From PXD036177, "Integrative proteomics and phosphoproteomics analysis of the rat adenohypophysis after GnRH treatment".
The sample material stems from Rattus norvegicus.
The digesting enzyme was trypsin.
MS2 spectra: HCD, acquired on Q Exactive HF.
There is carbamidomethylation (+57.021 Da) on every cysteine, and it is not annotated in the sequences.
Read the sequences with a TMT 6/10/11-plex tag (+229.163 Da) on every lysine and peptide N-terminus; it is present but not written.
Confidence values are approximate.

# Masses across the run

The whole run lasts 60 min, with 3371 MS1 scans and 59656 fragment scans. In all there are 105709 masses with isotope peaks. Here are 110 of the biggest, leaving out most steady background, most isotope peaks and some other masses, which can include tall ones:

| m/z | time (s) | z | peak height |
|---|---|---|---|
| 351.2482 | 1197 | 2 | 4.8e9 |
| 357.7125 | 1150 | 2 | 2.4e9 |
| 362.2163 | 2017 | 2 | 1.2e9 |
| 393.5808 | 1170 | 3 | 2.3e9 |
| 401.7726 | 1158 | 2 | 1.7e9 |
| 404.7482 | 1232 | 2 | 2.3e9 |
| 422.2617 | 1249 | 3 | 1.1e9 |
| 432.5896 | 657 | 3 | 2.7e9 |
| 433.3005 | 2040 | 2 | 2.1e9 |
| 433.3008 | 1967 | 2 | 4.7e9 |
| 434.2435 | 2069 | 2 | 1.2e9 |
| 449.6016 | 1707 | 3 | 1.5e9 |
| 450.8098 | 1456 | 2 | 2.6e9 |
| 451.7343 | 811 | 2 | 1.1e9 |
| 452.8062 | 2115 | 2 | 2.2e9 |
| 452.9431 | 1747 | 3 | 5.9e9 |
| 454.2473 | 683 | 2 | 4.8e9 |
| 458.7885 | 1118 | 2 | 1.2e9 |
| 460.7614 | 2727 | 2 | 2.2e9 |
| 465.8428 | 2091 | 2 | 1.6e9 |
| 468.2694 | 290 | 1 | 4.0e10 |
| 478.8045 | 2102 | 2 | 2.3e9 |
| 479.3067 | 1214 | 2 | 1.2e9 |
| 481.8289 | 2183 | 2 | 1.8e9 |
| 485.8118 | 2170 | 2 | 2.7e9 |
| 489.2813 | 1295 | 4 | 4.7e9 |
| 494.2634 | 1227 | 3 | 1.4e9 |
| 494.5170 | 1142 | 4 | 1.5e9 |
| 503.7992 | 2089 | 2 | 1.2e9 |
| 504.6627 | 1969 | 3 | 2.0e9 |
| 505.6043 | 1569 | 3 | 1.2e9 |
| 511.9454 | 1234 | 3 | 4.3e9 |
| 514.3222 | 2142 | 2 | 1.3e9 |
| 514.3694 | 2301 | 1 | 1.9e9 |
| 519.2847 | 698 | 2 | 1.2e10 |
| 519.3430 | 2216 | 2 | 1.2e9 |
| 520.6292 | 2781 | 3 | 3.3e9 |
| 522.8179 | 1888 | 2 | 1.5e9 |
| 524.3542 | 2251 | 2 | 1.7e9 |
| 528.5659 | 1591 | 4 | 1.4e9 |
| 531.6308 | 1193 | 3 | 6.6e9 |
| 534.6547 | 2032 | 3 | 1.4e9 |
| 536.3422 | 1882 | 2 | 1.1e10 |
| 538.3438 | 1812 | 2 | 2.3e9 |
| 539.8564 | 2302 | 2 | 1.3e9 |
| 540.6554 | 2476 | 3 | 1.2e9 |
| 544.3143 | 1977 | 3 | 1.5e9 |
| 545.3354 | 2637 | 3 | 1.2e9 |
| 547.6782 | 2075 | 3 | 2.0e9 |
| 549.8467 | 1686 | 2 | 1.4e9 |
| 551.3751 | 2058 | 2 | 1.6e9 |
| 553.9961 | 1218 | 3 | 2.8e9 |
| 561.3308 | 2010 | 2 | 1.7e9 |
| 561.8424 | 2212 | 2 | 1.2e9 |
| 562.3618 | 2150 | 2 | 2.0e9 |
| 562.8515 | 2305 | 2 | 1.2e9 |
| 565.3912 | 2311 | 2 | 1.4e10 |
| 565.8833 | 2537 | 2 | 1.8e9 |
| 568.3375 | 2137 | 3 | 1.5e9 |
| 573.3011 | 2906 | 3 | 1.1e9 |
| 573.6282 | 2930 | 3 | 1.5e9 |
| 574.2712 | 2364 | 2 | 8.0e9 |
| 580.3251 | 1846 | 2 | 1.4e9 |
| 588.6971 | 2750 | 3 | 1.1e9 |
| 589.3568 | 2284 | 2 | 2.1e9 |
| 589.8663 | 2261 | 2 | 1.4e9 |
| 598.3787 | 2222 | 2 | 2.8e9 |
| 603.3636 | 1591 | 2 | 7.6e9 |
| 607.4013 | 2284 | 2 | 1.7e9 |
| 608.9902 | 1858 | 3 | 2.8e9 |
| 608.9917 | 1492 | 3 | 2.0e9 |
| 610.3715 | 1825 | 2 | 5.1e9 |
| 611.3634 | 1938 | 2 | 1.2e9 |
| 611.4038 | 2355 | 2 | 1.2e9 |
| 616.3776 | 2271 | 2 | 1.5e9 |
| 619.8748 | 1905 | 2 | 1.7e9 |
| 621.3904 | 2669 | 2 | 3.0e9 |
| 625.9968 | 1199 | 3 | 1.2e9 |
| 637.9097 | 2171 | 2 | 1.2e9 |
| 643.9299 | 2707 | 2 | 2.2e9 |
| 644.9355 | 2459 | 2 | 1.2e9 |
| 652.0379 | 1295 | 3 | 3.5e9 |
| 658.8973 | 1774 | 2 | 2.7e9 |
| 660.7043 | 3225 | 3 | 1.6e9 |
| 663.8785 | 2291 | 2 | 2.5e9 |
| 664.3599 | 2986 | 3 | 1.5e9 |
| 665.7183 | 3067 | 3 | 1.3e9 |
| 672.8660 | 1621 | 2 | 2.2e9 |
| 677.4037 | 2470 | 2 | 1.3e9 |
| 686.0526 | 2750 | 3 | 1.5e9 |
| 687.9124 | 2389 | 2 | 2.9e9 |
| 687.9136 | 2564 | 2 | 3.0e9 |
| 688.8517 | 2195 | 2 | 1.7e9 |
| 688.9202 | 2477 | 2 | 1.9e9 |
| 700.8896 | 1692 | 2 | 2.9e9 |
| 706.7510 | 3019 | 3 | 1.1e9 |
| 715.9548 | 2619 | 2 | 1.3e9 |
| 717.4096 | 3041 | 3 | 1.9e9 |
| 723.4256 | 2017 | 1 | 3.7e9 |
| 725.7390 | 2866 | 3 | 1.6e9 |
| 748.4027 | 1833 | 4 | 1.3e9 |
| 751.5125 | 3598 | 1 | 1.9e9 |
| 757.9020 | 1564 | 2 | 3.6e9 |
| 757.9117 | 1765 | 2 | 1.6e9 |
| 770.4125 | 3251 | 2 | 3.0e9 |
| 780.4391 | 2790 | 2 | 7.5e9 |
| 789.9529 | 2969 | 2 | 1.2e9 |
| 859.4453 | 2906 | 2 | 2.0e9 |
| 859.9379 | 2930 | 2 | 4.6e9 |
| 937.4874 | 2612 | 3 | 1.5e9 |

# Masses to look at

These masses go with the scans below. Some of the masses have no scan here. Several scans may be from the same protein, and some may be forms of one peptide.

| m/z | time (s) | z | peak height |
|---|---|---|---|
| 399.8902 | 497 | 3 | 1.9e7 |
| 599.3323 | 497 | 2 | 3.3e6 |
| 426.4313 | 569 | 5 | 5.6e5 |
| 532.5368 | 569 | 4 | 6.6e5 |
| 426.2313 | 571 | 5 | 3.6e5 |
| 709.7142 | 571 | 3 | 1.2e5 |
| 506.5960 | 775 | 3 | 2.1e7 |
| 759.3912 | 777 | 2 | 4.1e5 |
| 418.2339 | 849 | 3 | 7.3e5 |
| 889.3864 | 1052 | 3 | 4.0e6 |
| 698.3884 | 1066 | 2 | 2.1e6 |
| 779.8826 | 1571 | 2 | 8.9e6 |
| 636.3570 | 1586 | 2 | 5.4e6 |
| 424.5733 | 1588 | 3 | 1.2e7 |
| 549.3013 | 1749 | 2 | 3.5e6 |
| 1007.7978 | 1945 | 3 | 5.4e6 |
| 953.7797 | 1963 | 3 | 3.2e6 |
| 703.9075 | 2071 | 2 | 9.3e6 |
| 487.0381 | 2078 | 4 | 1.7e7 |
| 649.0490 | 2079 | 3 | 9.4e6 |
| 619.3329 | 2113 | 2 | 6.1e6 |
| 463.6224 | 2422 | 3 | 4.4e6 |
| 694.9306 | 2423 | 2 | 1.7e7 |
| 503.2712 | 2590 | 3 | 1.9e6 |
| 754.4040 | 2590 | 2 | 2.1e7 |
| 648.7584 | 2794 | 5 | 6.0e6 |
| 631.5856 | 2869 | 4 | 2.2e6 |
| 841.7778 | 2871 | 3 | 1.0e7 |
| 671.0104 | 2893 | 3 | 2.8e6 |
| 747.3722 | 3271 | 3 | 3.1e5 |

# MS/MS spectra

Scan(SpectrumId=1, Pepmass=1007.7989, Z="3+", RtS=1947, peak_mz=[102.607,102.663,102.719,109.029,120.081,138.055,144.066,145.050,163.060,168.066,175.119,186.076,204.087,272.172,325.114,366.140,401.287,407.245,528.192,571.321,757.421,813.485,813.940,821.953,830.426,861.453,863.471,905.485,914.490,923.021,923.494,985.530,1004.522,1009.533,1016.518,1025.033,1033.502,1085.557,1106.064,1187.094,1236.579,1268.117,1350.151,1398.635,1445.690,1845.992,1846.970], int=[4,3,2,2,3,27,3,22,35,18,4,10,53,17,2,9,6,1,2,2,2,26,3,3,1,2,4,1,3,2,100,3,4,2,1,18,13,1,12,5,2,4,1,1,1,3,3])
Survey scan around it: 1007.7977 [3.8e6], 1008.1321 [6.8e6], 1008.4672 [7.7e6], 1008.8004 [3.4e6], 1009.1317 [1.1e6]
Possible identities:
* N[Glycan:HexNAc2Hex6]QSVGDPTVDLIR, probability 0.90
Labelled peaks:
m/z 138.055: HexNAc fragment
m/z 144.066: HexNAc fragment
m/z 168.066: HexNAc-2H2O
m/z 175.119: y1
m/z 186.076: HexNAc-H2O
m/z 204.087: HexNAc
m/z 366.140: HexHexNAc
m/z 401.287: y3
m/z 407.245: y7^2+
m/z 528.192: Hex2HexNAc
m/z 813.485: y7
m/z 821.953: Y0^2+
m/z 830.426: b6
m/z 923.494: Y1^2+
m/z 985.530: y9
m/z 1025.033: Y2^2+
m/z 1106.064: Y3^2+
m/z 1187.094: Y4^2+
m/z 1268.117: Y5^2+
m/z 1845.992: Y1

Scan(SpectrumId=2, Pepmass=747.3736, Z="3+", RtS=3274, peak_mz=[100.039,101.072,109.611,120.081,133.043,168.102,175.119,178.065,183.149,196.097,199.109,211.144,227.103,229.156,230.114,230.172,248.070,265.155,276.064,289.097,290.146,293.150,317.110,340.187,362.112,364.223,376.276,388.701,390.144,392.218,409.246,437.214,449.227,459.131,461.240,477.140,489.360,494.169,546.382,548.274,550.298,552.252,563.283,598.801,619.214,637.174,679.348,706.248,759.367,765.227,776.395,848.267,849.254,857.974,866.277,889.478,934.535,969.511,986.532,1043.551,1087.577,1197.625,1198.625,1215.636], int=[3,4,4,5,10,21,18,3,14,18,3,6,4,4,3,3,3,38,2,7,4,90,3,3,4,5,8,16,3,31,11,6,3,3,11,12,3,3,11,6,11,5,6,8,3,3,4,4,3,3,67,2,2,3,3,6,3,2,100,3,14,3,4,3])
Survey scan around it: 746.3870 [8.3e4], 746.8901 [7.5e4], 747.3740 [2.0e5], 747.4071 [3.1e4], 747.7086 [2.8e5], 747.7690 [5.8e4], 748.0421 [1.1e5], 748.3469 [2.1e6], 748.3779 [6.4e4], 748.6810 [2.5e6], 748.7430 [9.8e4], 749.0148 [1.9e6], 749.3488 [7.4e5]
Possible identities: not identified

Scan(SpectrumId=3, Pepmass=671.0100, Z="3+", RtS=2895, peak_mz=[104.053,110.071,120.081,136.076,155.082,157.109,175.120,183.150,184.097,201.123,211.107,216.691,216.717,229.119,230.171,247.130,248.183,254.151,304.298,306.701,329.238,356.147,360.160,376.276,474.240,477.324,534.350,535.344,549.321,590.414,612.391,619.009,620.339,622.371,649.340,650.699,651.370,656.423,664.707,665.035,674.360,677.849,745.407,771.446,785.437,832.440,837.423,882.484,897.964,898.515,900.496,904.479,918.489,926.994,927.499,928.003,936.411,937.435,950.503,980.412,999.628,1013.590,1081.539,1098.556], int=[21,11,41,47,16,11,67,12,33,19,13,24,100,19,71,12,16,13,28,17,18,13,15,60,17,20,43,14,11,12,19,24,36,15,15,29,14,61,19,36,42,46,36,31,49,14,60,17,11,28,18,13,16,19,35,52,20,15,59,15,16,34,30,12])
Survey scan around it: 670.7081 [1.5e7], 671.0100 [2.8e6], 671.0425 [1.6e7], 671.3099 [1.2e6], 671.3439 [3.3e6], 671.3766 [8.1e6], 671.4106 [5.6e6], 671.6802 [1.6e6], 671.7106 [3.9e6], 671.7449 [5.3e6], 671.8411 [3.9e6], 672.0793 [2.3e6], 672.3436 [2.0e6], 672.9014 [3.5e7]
Possible identities: unassigned

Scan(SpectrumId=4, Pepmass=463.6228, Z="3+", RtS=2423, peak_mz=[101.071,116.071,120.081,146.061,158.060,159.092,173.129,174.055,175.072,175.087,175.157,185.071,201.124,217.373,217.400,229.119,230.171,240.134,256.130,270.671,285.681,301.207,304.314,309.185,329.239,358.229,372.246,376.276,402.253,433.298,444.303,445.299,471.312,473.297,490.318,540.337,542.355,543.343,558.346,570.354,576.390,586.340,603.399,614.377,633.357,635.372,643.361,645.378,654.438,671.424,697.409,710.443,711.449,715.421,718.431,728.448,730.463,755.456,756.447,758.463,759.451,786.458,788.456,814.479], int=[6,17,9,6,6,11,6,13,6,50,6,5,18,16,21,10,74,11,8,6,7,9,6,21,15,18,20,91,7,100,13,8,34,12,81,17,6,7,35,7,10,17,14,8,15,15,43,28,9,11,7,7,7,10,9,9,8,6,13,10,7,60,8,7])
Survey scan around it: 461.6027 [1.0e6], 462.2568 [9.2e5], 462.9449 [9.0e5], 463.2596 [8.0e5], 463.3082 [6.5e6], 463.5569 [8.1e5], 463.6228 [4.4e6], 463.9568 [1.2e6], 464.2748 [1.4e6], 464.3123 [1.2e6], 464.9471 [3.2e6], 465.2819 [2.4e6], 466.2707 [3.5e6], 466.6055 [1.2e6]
Possible identities:
* QLSLDINK, probability 0.99
Labelled peaks:
m/z 101.071: imm. Q
m/z 230.171: whole tag
m/z 358.229: b1
m/z 376.276: y1
m/z 471.312: b2
m/z 473.297: y2-NH3
m/z 490.318: y2
m/z 540.337: b3-H2O
m/z 558.346: b3
m/z 603.399: y3
m/z 671.424: b4
m/z 718.431: y4
m/z 758.463: a5
m/z 786.458: b5

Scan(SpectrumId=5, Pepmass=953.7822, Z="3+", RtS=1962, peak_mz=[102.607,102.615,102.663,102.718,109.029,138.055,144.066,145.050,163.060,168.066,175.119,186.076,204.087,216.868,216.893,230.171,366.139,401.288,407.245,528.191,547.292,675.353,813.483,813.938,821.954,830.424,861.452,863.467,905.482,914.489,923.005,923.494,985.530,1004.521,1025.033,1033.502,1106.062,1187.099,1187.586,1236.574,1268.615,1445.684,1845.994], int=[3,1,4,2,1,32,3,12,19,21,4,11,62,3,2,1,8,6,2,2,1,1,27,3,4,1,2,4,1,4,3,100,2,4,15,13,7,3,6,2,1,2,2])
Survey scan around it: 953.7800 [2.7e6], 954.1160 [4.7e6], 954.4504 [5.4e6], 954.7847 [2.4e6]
Possible identities:
* N[Glycan:HexNAc2Hex5]QSVGDPTVDLIR, probability 0.90
Labelled peaks:
m/z 138.055: HexNAc fragment
m/z 144.066: HexNAc fragment
m/z 168.066: HexNAc-2H2O
m/z 175.119: y1
m/z 186.076: HexNAc-H2O
m/z 204.087: HexNAc
m/z 230.171: whole tag
m/z 366.139: HexHexNAc
m/z 401.288: y3
m/z 407.245: y7^2+
m/z 528.191: Hex2HexNAc
m/z 813.483: y7
m/z 821.954: Y0^2+
m/z 830.424: b6
m/z 923.494: Y1^2+
m/z 985.530: y9
m/z 1025.033: Y2^2+
m/z 1106.062: Y3^2+
m/z 1845.994: Y1

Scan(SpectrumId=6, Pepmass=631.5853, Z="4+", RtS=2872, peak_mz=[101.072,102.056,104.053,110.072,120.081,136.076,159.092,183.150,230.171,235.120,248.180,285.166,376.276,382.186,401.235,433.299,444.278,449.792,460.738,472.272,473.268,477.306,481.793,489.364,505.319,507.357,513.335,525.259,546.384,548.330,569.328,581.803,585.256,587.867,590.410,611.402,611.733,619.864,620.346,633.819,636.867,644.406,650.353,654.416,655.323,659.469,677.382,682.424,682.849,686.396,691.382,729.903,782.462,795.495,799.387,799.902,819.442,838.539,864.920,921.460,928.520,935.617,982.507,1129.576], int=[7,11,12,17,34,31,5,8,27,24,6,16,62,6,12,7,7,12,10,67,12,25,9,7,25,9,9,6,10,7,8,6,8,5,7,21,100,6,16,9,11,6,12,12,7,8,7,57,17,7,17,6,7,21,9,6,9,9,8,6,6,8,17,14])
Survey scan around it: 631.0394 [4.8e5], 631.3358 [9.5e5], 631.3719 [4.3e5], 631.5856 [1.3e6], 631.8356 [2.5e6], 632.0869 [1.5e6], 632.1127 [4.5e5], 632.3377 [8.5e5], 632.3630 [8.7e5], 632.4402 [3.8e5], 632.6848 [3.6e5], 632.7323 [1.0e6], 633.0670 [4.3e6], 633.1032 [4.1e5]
Possible identities:
* NGAPIIMSFPHFYQADEK, probability 0.99
Labelled peaks:
m/z 101.072: imm. Q
m/z 102.056: imm. E
m/z 104.053: imm. M
m/z 110.072: imm. H
m/z 120.081: imm. F
m/z 136.076: imm. Y
m/z 230.171: whole tag
m/z 235.120: PH internal
m/z 376.276: y1
m/z 382.186: FPH internal
m/z 401.235: b2
m/z 444.278: a3
m/z 472.272: b3
m/z 505.319: y2
m/z 569.328: b4
m/z 620.346: y3
m/z 633.819: y8^2+
m/z 691.382: y4
m/z 795.495: b6
m/z 819.442: y5
m/z 864.920: y12^2+
m/z 921.460: y13^2+
m/z 982.507: y6
m/z 1129.576: y7

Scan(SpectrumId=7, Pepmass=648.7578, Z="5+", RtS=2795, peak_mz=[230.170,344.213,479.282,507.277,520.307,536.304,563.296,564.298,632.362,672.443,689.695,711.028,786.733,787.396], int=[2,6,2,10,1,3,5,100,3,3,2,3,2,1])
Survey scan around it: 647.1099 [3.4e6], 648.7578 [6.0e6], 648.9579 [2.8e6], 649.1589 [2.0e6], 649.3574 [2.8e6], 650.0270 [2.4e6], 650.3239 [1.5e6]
Possible identities:
* GM[Oxidation]RPNKEEHESFVDINPLTGIILR, probability 0.60
Labelled peaks:
m/z 230.170: whole tag
m/z 672.443: y6
m/z 711.028: b14^3+
m/z 786.733: b16^3+

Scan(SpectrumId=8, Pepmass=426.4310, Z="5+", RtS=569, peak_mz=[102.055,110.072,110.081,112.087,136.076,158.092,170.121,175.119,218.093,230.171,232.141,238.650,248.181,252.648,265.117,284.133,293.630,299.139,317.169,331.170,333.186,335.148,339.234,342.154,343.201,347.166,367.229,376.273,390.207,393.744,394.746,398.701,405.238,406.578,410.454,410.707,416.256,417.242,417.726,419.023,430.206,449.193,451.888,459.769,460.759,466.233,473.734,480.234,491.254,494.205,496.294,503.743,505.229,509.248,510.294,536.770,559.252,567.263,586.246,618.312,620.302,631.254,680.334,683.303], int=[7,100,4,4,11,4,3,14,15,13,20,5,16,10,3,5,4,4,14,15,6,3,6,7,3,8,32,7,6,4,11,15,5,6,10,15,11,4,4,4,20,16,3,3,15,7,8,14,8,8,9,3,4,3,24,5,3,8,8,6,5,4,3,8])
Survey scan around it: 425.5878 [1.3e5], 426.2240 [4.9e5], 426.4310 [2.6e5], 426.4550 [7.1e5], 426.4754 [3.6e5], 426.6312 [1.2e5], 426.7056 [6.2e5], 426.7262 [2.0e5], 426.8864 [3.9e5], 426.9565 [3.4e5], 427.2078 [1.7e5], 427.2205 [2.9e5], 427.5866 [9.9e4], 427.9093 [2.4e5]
Possible identities:
* KEDSHTTLHETTNR with an M+1 precursor, probability 0.80
Labelled peaks:
m/z 102.055: imm. E
m/z 110.072: imm. H
m/z 112.087: imm. R-NH3
m/z 158.092: y1-NH3
m/z 175.119: y1
m/z 230.171: whole tag
m/z 390.207: y3
m/z 416.256: b3^2+
m/z 459.769: b4^2+
m/z 491.254: y4
m/z 536.770: y9^2+
m/z 620.302: y5

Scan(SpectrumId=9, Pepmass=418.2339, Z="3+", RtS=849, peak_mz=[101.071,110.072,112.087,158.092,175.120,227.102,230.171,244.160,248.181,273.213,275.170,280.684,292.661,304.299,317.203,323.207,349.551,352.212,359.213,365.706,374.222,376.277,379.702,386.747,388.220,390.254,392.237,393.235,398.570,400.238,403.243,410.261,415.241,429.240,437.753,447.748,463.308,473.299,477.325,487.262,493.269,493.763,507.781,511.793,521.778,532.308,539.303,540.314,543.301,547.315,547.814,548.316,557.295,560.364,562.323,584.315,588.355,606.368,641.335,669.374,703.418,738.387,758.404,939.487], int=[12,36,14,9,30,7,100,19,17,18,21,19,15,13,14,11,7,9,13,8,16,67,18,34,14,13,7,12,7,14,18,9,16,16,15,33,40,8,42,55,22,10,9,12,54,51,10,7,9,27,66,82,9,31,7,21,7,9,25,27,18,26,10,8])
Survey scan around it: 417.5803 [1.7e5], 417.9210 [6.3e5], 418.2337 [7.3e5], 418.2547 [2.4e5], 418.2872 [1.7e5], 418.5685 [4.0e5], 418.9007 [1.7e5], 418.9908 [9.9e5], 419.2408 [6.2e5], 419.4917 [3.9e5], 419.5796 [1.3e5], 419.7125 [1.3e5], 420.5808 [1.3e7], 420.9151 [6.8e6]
Possible identities:
* STPPGPPNTR, probability 0.99
Labelled peaks:
m/z 112.087: imm. R-NH3
m/z 158.092: y1-NH3
m/z 175.120: y1
m/z 230.171: whole tag
m/z 292.661: y5^2+
m/z 317.203: b1
m/z 390.254: a2
m/z 400.238: b2-H2O
m/z 487.262: y4
m/z 584.315: y5
m/z 641.335: y6
m/z 669.374: b5
m/z 738.387: y7

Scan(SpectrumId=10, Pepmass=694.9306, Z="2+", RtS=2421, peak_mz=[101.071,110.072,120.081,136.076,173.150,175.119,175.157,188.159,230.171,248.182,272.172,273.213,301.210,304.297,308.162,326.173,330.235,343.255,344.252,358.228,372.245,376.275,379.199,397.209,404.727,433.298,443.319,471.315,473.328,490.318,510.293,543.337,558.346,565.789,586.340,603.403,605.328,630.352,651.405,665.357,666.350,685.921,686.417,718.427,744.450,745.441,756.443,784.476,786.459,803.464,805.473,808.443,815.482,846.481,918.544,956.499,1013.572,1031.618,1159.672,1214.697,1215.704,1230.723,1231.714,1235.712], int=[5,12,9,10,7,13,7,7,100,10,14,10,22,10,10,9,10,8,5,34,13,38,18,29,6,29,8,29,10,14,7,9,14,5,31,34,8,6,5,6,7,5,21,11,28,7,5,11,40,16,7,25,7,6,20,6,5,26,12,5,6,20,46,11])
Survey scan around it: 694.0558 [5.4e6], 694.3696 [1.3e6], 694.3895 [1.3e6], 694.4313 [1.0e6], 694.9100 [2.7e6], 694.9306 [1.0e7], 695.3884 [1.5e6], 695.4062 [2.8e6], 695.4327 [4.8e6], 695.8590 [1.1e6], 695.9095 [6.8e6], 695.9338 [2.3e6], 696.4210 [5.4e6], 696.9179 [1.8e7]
Same neutral mass as scan 4, in a different charge state and at about the same time. Shared peaks include scan 4's b1, b2, b3, b5, y1, y2, y3 and y4.
Possible identities:
* QLSLDINK, probability 0.99
Labelled peaks:
m/z 101.071: imm. Q
m/z 230.171: whole tag
m/z 330.235: a1
m/z 358.228: b1
m/z 376.275: y1
m/z 443.319: a2
m/z 471.315: b2
m/z 490.318: y2
m/z 558.346: b3
m/z 603.403: y3
m/z 685.921: prec-H2O^2+
m/z 686.417: prec-NH3^2+
m/z 718.427: y4
m/z 786.459: b5
m/z 918.544: y6
m/z 1013.572: b7
m/z 1031.618: y7

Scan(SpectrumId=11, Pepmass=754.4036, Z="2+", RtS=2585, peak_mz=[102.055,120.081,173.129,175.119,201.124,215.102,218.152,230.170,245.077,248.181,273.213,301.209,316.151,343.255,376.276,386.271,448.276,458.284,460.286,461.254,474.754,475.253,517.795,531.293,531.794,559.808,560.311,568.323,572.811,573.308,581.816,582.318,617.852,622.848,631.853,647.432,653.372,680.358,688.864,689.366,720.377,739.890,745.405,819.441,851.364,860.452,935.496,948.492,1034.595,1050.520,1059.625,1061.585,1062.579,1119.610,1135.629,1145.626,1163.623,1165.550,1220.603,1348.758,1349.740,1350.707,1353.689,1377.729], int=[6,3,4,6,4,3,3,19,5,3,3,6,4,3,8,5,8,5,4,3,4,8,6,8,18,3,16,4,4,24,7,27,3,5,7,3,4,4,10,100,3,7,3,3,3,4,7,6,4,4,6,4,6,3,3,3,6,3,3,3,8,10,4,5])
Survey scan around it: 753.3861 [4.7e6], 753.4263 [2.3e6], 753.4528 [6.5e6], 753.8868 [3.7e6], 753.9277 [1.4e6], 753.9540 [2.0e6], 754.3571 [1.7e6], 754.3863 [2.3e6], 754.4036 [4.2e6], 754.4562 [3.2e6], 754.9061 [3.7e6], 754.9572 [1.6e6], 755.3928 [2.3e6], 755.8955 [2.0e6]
Possible identities:
* LDDFVETGNIR, probability 0.99
Labelled peaks:
m/z 102.055: imm. E
m/z 120.081: imm. F
m/z 175.119: y1
m/z 230.170: whole tag
m/z 343.255: b1
m/z 458.284: b2
m/z 560.311: y5
m/z 573.308: b3
m/z 689.366: y6
m/z 720.377: b4
m/z 745.405: prec-H2O^2+
m/z 819.441: b5
m/z 935.496: y8
m/z 948.492: b6
m/z 1050.520: y9
m/z 1165.550: y10
m/z 1220.603: b9

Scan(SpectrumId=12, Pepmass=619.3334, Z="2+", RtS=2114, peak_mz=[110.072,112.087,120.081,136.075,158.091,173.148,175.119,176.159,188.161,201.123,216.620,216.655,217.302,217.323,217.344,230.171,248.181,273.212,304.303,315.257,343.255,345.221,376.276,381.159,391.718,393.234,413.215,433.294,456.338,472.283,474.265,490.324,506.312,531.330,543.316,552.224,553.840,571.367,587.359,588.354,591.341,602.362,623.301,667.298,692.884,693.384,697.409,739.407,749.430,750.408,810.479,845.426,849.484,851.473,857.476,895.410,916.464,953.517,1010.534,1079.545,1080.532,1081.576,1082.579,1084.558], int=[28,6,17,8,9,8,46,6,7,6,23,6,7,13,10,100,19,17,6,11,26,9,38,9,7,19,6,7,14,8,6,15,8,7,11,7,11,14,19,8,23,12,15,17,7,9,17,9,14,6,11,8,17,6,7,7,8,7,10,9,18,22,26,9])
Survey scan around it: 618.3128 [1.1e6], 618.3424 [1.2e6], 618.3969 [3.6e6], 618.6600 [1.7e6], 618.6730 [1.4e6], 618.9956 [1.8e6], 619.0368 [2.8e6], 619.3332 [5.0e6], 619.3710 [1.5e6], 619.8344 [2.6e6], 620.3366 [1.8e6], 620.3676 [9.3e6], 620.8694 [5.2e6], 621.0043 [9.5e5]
Possible identities:
* LIDNCAFR, probability 0.98
Labelled peaks:
m/z 112.087: imm. R-NH3
m/z 120.081: imm. F
m/z 158.091: y1-NH3
m/z 175.119: y1
m/z 230.171: whole tag
m/z 315.257: a1
m/z 343.255: b1
m/z 456.338: b2
m/z 571.367: b3
m/z 667.298: y5
m/z 895.410: y7
m/z 916.464: b6

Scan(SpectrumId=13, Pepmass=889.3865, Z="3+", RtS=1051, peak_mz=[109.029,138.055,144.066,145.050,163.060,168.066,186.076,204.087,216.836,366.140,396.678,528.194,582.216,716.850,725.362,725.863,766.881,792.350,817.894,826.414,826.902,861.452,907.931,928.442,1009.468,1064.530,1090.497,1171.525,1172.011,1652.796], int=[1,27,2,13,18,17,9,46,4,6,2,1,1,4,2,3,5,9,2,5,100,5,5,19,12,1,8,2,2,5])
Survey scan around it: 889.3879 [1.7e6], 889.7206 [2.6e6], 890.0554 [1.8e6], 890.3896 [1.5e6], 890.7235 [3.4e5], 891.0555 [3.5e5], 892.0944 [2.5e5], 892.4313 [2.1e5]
Possible identities:
* N[Glycan:HexNAc2Hex5]QSVPLSCCR, probability 0.90
Labelled peaks:
m/z 138.055: HexNAc fragment
m/z 144.066: HexNAc fragment
m/z 168.066: HexNAc-2H2O
m/z 186.076: HexNAc-H2O
m/z 204.087: HexNAc
m/z 366.140: HexHexNAc
m/z 396.678: y6^2+
m/z 528.194: Hex2HexNAc
m/z 582.216: y4
m/z 725.362: Y0^2+
m/z 725.863: Y0^2+ isotope
m/z 792.350: y6
m/z 826.902: Y1^2+
m/z 928.442: Y2^2+
m/z 1009.468: Y3^2+
m/z 1090.497: Y4^2+
m/z 1171.525: Y5^2+
m/z 1652.796: Y1

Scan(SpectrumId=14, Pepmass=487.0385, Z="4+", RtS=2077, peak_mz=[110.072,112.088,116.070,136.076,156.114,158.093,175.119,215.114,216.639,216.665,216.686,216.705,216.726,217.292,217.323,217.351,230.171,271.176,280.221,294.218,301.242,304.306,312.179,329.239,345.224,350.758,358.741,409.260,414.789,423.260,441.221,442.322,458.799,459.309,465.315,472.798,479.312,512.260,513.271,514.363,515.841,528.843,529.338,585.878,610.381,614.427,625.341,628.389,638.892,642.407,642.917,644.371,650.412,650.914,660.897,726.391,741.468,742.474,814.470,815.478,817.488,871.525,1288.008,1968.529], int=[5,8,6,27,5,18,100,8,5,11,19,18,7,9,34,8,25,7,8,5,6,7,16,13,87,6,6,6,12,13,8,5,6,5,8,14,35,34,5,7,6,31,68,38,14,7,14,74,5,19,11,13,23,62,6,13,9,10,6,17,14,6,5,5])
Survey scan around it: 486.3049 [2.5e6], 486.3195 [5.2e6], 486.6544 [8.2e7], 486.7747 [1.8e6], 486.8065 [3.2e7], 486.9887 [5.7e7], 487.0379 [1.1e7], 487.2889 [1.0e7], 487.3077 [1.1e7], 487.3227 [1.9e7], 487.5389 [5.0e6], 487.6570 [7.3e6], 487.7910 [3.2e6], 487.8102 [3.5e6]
Possible identities:
* KLQEVYTLAEHR, probability 0.99
Labelled peaks:
m/z 110.072: imm. H
m/z 112.088: imm. R-NH3
m/z 136.076: imm. Y
m/z 158.093: y1-NH3
m/z 175.119: y1
m/z 230.171: whole tag
m/z 294.218: b1^2+
m/z 312.179: y2
m/z 350.758: b2^2+
m/z 414.789: b3^2+
m/z 441.221: y3
m/z 479.312: b4^2+
m/z 512.260: y4
m/z 528.843: b5^2+
m/z 610.381: b6^2+
m/z 625.341: y5
m/z 660.897: b7^2+
m/z 726.391: y6
m/z 817.488: b10^2+

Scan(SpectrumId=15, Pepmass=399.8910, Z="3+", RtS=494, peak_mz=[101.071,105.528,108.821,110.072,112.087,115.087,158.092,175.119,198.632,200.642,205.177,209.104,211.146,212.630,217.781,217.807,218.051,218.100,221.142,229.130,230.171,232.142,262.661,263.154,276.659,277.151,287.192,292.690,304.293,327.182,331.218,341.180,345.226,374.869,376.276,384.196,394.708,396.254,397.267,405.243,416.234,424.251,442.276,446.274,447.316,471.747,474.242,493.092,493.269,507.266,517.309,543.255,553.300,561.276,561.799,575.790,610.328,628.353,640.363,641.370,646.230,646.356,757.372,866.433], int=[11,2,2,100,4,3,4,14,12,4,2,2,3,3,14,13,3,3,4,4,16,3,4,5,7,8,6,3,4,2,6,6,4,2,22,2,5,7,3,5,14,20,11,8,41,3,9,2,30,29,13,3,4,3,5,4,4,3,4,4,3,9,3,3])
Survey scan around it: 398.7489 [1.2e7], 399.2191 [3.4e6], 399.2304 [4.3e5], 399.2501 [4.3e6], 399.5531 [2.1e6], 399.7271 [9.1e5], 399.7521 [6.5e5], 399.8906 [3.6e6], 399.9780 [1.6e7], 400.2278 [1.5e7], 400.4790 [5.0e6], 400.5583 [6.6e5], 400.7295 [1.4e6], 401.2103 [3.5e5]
Possible identities:
* GHQEASLAR, probability 0.99
Labelled peaks:
m/z 101.071: imm. Q
m/z 110.072: imm. H
m/z 112.087: imm. R-NH3
m/z 158.092: y1-NH3
m/z 175.119: y1
m/z 212.630: b2^2+
m/z 229.130: y2-NH3
m/z 230.171: whole tag
m/z 276.659: b3^2+
m/z 287.192: b1
m/z 341.180: b4^2+
m/z 396.254: a2
m/z 424.251: b2
m/z 446.274: y4
m/z 517.309: y5
m/z 646.356: y6

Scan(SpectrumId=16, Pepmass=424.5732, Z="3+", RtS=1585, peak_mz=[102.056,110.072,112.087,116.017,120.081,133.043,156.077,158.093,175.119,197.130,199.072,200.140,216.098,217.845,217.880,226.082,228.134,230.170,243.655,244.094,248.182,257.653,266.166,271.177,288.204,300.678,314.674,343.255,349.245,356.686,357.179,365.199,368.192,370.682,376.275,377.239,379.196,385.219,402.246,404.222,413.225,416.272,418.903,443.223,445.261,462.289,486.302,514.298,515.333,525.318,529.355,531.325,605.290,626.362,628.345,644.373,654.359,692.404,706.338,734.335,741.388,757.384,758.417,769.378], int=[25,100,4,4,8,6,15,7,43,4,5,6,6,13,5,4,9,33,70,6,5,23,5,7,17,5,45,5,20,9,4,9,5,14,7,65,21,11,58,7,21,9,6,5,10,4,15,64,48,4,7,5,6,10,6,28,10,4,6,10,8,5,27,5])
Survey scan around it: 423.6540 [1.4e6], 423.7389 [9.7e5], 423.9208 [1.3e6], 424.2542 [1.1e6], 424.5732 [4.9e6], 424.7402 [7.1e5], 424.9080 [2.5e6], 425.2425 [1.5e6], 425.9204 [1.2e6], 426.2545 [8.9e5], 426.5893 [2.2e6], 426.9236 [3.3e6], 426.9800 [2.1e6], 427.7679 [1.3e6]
Possible identities:
* FHNELNLR, probability 0.99
Labelled peaks:
m/z 102.056: imm. E
m/z 110.072: imm. H
m/z 112.087: imm. R-NH3
m/z 120.081: imm. F
m/z 158.093: y1-NH3
m/z 175.119: y1
m/z 200.140: LN-CO internal
m/z 216.098: NE-CO internal
m/z 226.082: NE-H2O internal
m/z 228.134: LN internal
m/z 230.170: whole tag
m/z 244.094: NE internal
m/z 257.653: b2^2+
m/z 271.177: y2-NH3
m/z 288.204: y2
m/z 314.674: b3^2+
m/z 349.245: a1
m/z 357.179: NEL internal
m/z 370.682: b4-NH3^2+
m/z 377.239: b1
m/z 379.196: b4^2+
m/z 385.219: y3-NH3
m/z 402.246: y3
m/z 418.903: prec-NH3^3+
m/z 486.302: a2
m/z 514.298: b2
m/z 515.333: y4
m/z 626.362: y5-H2O
m/z 628.345: b3
m/z 644.373: y5
m/z 741.388: y6-NH3
m/z 757.384: b4
m/z 758.417: y6

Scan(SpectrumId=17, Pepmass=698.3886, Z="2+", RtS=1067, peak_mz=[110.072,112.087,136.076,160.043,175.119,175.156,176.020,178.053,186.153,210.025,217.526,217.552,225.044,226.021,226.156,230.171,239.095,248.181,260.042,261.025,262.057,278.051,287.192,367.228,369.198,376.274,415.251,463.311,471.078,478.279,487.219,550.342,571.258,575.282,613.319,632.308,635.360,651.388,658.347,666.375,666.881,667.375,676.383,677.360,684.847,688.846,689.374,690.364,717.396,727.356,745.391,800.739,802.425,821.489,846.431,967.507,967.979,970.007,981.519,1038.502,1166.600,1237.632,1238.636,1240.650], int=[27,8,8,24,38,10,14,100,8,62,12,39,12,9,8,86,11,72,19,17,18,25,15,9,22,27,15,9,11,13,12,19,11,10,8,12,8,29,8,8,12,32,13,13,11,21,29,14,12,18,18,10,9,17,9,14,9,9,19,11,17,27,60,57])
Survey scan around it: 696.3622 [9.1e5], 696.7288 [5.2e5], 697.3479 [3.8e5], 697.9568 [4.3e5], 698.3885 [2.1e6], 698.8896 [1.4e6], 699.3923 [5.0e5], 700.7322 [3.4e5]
Possible identities:
* GQCGITSSK, probability 0.99
Labelled peaks:
m/z 230.171: whole tag
m/z 287.192: b1
m/z 376.274: y1
m/z 415.251: b2
m/z 463.311: y2
m/z 550.342: y3
m/z 575.282: b3
m/z 632.308: b4
m/z 651.388: y4
m/z 689.374: prec-H2O^2+
m/z 717.396: a5
m/z 745.391: b5
m/z 821.489: y6
m/z 846.431: b6
m/z 981.519: y7

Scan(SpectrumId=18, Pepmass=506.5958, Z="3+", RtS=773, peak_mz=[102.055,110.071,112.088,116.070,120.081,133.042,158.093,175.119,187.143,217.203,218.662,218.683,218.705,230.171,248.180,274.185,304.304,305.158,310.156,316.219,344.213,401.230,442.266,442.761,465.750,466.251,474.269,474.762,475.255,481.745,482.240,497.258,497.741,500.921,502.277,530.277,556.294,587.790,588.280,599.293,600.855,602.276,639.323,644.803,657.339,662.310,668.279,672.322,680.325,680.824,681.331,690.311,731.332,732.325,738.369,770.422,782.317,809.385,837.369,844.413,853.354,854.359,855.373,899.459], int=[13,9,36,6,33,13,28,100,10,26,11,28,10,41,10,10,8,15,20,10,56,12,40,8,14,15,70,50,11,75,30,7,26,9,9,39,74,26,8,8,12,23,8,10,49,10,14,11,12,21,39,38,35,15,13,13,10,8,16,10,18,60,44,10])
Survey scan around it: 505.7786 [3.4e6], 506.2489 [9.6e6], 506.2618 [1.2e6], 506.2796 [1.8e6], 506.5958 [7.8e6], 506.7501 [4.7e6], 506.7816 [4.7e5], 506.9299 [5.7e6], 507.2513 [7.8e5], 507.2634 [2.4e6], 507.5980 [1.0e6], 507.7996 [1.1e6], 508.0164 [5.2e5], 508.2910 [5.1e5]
Possible identities:
* NPDTIEQCRR, probability 0.99
Labelled peaks:
m/z 102.055: imm. E
m/z 112.088: imm. R-NH3
m/z 133.042: imm. C(cam)
m/z 158.093: y1-NH3
m/z 175.119: y1
m/z 230.171: whole tag
m/z 310.156: y4^2+
m/z 316.219: a1
m/z 344.213: b1
m/z 481.745: y7^2+
m/z 500.921: prec-NH3^3+
m/z 556.294: b3
m/z 587.790: y9^2+
m/z 602.276: y4-NH3
m/z 639.323: b4-H2O
m/z 657.339: b4
m/z 672.322: b9^2+
m/z 731.332: y5-NH3
m/z 770.422: b5
m/z 844.413: y6-NH3
m/z 899.459: b6

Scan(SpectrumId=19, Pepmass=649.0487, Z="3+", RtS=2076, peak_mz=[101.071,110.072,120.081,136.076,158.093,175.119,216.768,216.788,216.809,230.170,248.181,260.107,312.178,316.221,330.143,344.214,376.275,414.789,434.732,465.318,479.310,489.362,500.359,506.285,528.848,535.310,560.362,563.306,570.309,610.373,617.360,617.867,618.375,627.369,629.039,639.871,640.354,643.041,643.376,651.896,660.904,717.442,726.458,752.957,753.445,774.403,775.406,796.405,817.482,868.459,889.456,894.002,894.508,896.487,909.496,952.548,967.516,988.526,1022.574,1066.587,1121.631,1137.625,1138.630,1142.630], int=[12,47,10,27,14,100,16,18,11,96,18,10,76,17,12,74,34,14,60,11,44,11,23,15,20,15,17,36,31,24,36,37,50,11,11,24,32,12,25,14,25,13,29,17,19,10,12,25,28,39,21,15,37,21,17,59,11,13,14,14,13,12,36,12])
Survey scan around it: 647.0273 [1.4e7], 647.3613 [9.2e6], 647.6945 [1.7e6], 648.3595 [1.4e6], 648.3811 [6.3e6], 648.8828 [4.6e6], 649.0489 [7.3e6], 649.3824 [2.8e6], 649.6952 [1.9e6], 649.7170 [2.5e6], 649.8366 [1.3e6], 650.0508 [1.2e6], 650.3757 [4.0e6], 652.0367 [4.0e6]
Same neutral mass as scan 14, at another charge and at about the same time. The peaks in common include that scan's b3^2+, b4^2+, b5^2+, b6^2+, b7^2+, b10^2+, y1 and y2.
Possible identities:
* KLQEVYTLAEHR, probability 0.99
Labelled peaks:
m/z 101.071: imm. Q
m/z 110.072: imm. H
m/z 136.076: imm. Y
m/z 158.093: y1-NH3
m/z 175.119: y1
m/z 230.170: whole tag
m/z 312.178: y2
m/z 414.789: b3^2+
m/z 479.310: b4^2+
m/z 528.848: b5^2+
m/z 610.373: b6^2+
m/z 643.041: prec-H2O^3+
m/z 643.376: prec-NH3^3+
m/z 651.896: b7-H2O^2+
m/z 660.904: b7^2+
m/z 717.442: b8^2+
m/z 752.957: b9^2+
m/z 817.482: b10^2+
m/z 889.456: y7
m/z 988.526: y8
Apparently also in the isolation window: NPEPELLVR, 2+, precursor 648.38. Ions: y4 500.359, b3 570.309, b5 796.405, y8 952.548, b7 1022.574

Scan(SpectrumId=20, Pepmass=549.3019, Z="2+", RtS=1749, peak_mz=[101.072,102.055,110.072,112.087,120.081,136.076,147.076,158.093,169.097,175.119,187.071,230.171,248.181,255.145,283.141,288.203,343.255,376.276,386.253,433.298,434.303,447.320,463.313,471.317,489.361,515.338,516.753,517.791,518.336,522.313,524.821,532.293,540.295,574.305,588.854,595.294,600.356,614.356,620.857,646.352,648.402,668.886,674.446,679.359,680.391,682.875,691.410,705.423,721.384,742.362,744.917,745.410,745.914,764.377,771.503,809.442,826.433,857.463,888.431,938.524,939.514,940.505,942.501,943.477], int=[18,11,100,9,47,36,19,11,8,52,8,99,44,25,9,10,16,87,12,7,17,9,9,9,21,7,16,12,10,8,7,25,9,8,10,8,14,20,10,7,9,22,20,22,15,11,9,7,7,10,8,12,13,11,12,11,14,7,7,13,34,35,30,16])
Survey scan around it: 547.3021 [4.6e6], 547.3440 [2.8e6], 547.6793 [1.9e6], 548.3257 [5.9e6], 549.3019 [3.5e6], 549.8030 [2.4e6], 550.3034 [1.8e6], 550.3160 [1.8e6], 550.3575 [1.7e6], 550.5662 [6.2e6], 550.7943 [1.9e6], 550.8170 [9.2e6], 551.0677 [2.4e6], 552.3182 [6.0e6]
Possible identities:
* SSQFFPR, probability 0.90
Labelled peaks:
m/z 101.072: imm. Q
m/z 112.087: imm. R-NH3
m/z 120.081: imm. F
m/z 158.093: y1-NH3
m/z 175.119: y1
m/z 230.171: whole tag
m/z 255.145: y2-NH3
m/z 532.293: b3
m/z 540.295: prec-H2O^2+
m/z 679.359: b4
m/z 764.377: y6-NH3
m/z 826.433: b5

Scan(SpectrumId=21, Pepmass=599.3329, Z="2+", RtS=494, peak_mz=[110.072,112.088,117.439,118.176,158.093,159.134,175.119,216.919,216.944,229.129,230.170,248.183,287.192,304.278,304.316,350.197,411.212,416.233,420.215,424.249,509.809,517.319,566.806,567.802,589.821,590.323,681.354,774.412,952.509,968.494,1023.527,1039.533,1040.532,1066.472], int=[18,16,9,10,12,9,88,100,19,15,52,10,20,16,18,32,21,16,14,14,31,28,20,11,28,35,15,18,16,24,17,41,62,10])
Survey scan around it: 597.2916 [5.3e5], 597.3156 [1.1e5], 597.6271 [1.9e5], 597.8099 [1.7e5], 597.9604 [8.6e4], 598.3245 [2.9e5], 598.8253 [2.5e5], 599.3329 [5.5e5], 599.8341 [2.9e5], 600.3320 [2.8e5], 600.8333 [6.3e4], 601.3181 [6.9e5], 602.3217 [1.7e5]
The same neutral mass as scan 15, in a different charge state and at about the same time. Recurring here: scan 15's b1, b2 and y1.
Possible identities:
* GHQEASLAR, probability 0.99
Labelled peaks:
m/z 110.072: imm. H
m/z 112.088: imm. R-NH3
m/z 158.093: y1-NH3
m/z 175.119: y1
m/z 229.129: y2-NH3
m/z 230.170: whole tag
m/z 287.192: b1
m/z 411.212: b6-H2O^2+
m/z 420.215: b6^2+
m/z 424.249: b2
m/z 590.323: prec-H2O^2+
m/z 681.354: b4
m/z 774.412: y7
m/z 952.509: b7

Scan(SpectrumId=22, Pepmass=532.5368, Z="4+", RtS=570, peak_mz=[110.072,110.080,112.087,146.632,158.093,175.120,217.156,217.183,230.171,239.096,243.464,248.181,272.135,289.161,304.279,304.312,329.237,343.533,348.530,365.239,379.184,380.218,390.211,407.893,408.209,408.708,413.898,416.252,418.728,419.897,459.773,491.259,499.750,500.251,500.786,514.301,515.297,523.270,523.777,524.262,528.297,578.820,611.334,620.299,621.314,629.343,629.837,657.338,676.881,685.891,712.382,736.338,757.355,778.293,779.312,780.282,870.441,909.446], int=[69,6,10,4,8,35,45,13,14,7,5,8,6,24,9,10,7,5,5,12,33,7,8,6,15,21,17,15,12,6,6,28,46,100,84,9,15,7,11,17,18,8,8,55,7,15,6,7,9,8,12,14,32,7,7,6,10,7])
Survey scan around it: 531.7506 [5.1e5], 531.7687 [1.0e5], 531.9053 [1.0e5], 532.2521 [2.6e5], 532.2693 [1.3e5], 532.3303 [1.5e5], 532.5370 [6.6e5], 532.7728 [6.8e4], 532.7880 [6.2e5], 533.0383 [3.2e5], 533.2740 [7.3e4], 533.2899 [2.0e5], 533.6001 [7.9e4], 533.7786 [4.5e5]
Possible identities:
* KEDSHTTLHETTNR, probability 0.99
Labelled peaks:
m/z 110.072: imm. H
m/z 112.087: imm. R-NH3
m/z 158.093: y1-NH3
m/z 175.120: y1
m/z 230.171: whole tag
m/z 272.135: y2-NH3
m/z 289.161: y2
m/z 379.184: y6^2+
m/z 390.211: y3
m/z 416.252: b3^2+
m/z 419.897: b7^3+
m/z 459.773: b4^2+
m/z 491.259: y4
m/z 528.297: b5^2+
m/z 578.820: b6^2+
m/z 620.299: y5
m/z 629.343: b7^2+
m/z 676.881: b8-H2O^2+
m/z 685.891: b8^2+
m/z 757.355: y6
m/z 870.441: y7

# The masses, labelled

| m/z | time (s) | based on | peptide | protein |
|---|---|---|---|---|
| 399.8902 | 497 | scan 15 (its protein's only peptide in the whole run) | GHQEASLAR | Ebpl (rests on one peptide) |
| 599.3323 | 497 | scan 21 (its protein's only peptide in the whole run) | GHQEASLAR | Ebpl (rests on one peptide) |
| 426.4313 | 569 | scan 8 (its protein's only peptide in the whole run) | KEDSHTTLHETTNR with an M+1 precursor (uncertain) | Plpp1, if the peptide is right (rests on one peptide) |
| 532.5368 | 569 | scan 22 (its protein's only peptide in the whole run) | KEDSHTTLHETTNR | Plpp1 (rests on one peptide) |
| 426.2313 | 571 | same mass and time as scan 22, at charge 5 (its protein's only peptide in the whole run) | KEDSHTTLHETTNR | Plpp1 (rests on one peptide) |
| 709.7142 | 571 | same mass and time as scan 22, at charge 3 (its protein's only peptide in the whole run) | KEDSHTTLHETTNR | Plpp1 (rests on one peptide) |
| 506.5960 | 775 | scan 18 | NPDTIEQCRR | Ergic3 |
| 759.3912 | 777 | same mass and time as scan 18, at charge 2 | NPDTIEQCRR | Ergic3 |
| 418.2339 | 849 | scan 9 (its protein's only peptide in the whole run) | STPPGPPNTR | Zc3h4 (rests on one peptide) |
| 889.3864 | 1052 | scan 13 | N[Glycan:HexNAc2Hex5]QSVPLSCCR | Tspan3 |
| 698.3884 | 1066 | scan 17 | GQCGITSSK | Tspan3 |
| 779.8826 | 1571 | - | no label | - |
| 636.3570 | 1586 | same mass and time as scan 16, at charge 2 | FHNELNLR | Ipo8 |
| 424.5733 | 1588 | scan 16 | FHNELNLR | Ipo8 |
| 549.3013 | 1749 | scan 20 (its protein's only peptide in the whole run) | SSQFFPR | Fchsd2 (rests on one peptide) |
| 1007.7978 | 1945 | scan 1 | N[Glycan:HexNAc2Hex6]QSVGDPTVDLIR | Scarb2 |
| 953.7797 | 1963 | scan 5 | N[Glycan:HexNAc2Hex5]QSVGDPTVDLIR | Scarb2 |
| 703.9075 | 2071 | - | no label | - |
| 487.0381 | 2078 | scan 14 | KLQEVYTLAEHR | Ipo8 |
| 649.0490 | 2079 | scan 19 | KLQEVYTLAEHR | Ipo8 |
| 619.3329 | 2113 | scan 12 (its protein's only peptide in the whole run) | LIDNCAFR | Phkg2 (rests on one peptide) |
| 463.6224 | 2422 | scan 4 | QLSLDINK | Brd4 (or a close relative) |
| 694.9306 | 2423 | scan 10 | QLSLDINK | Brd4 (or a close relative) |
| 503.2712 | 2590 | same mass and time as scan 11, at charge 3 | LDDFVETGNIR | Scarb2 |
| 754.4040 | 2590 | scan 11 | LDDFVETGNIR | Scarb2 |
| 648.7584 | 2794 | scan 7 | GM[Oxidation]RPNKEEHESFVDINPLTGIILR (uncertain) | Scarb2, if the peptide is right |
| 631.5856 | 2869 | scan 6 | NGAPIIMSFPHFYQADEK | Scarb2 |
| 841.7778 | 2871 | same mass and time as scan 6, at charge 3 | NGAPIIMSFPHFYQADEK | Scarb2 |
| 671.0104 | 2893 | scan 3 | no label | - |
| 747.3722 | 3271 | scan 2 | no label | - |

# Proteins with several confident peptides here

- Scans 1, 5, 6 and 11: 3 peptides of Lysosome membrane protein 2 (Scarb2, P27615). These scans cover residues 122-134, 331-348 and 392-402 of its 478 residues. Scan 7 may belong here too.
- Scans 13 and 17: 2 peptides of Tetraspanin (Tspan3, F7F5Z9). These scans cover residues 2-10 and 167-176 of its 253 residues.
- Scans 14, 16 and 19: 2 peptides of Importin 8 (Ipo8, A0A0G2K6J6). These scans cover residues 489-496 and 989-1000 of its 1009 residues.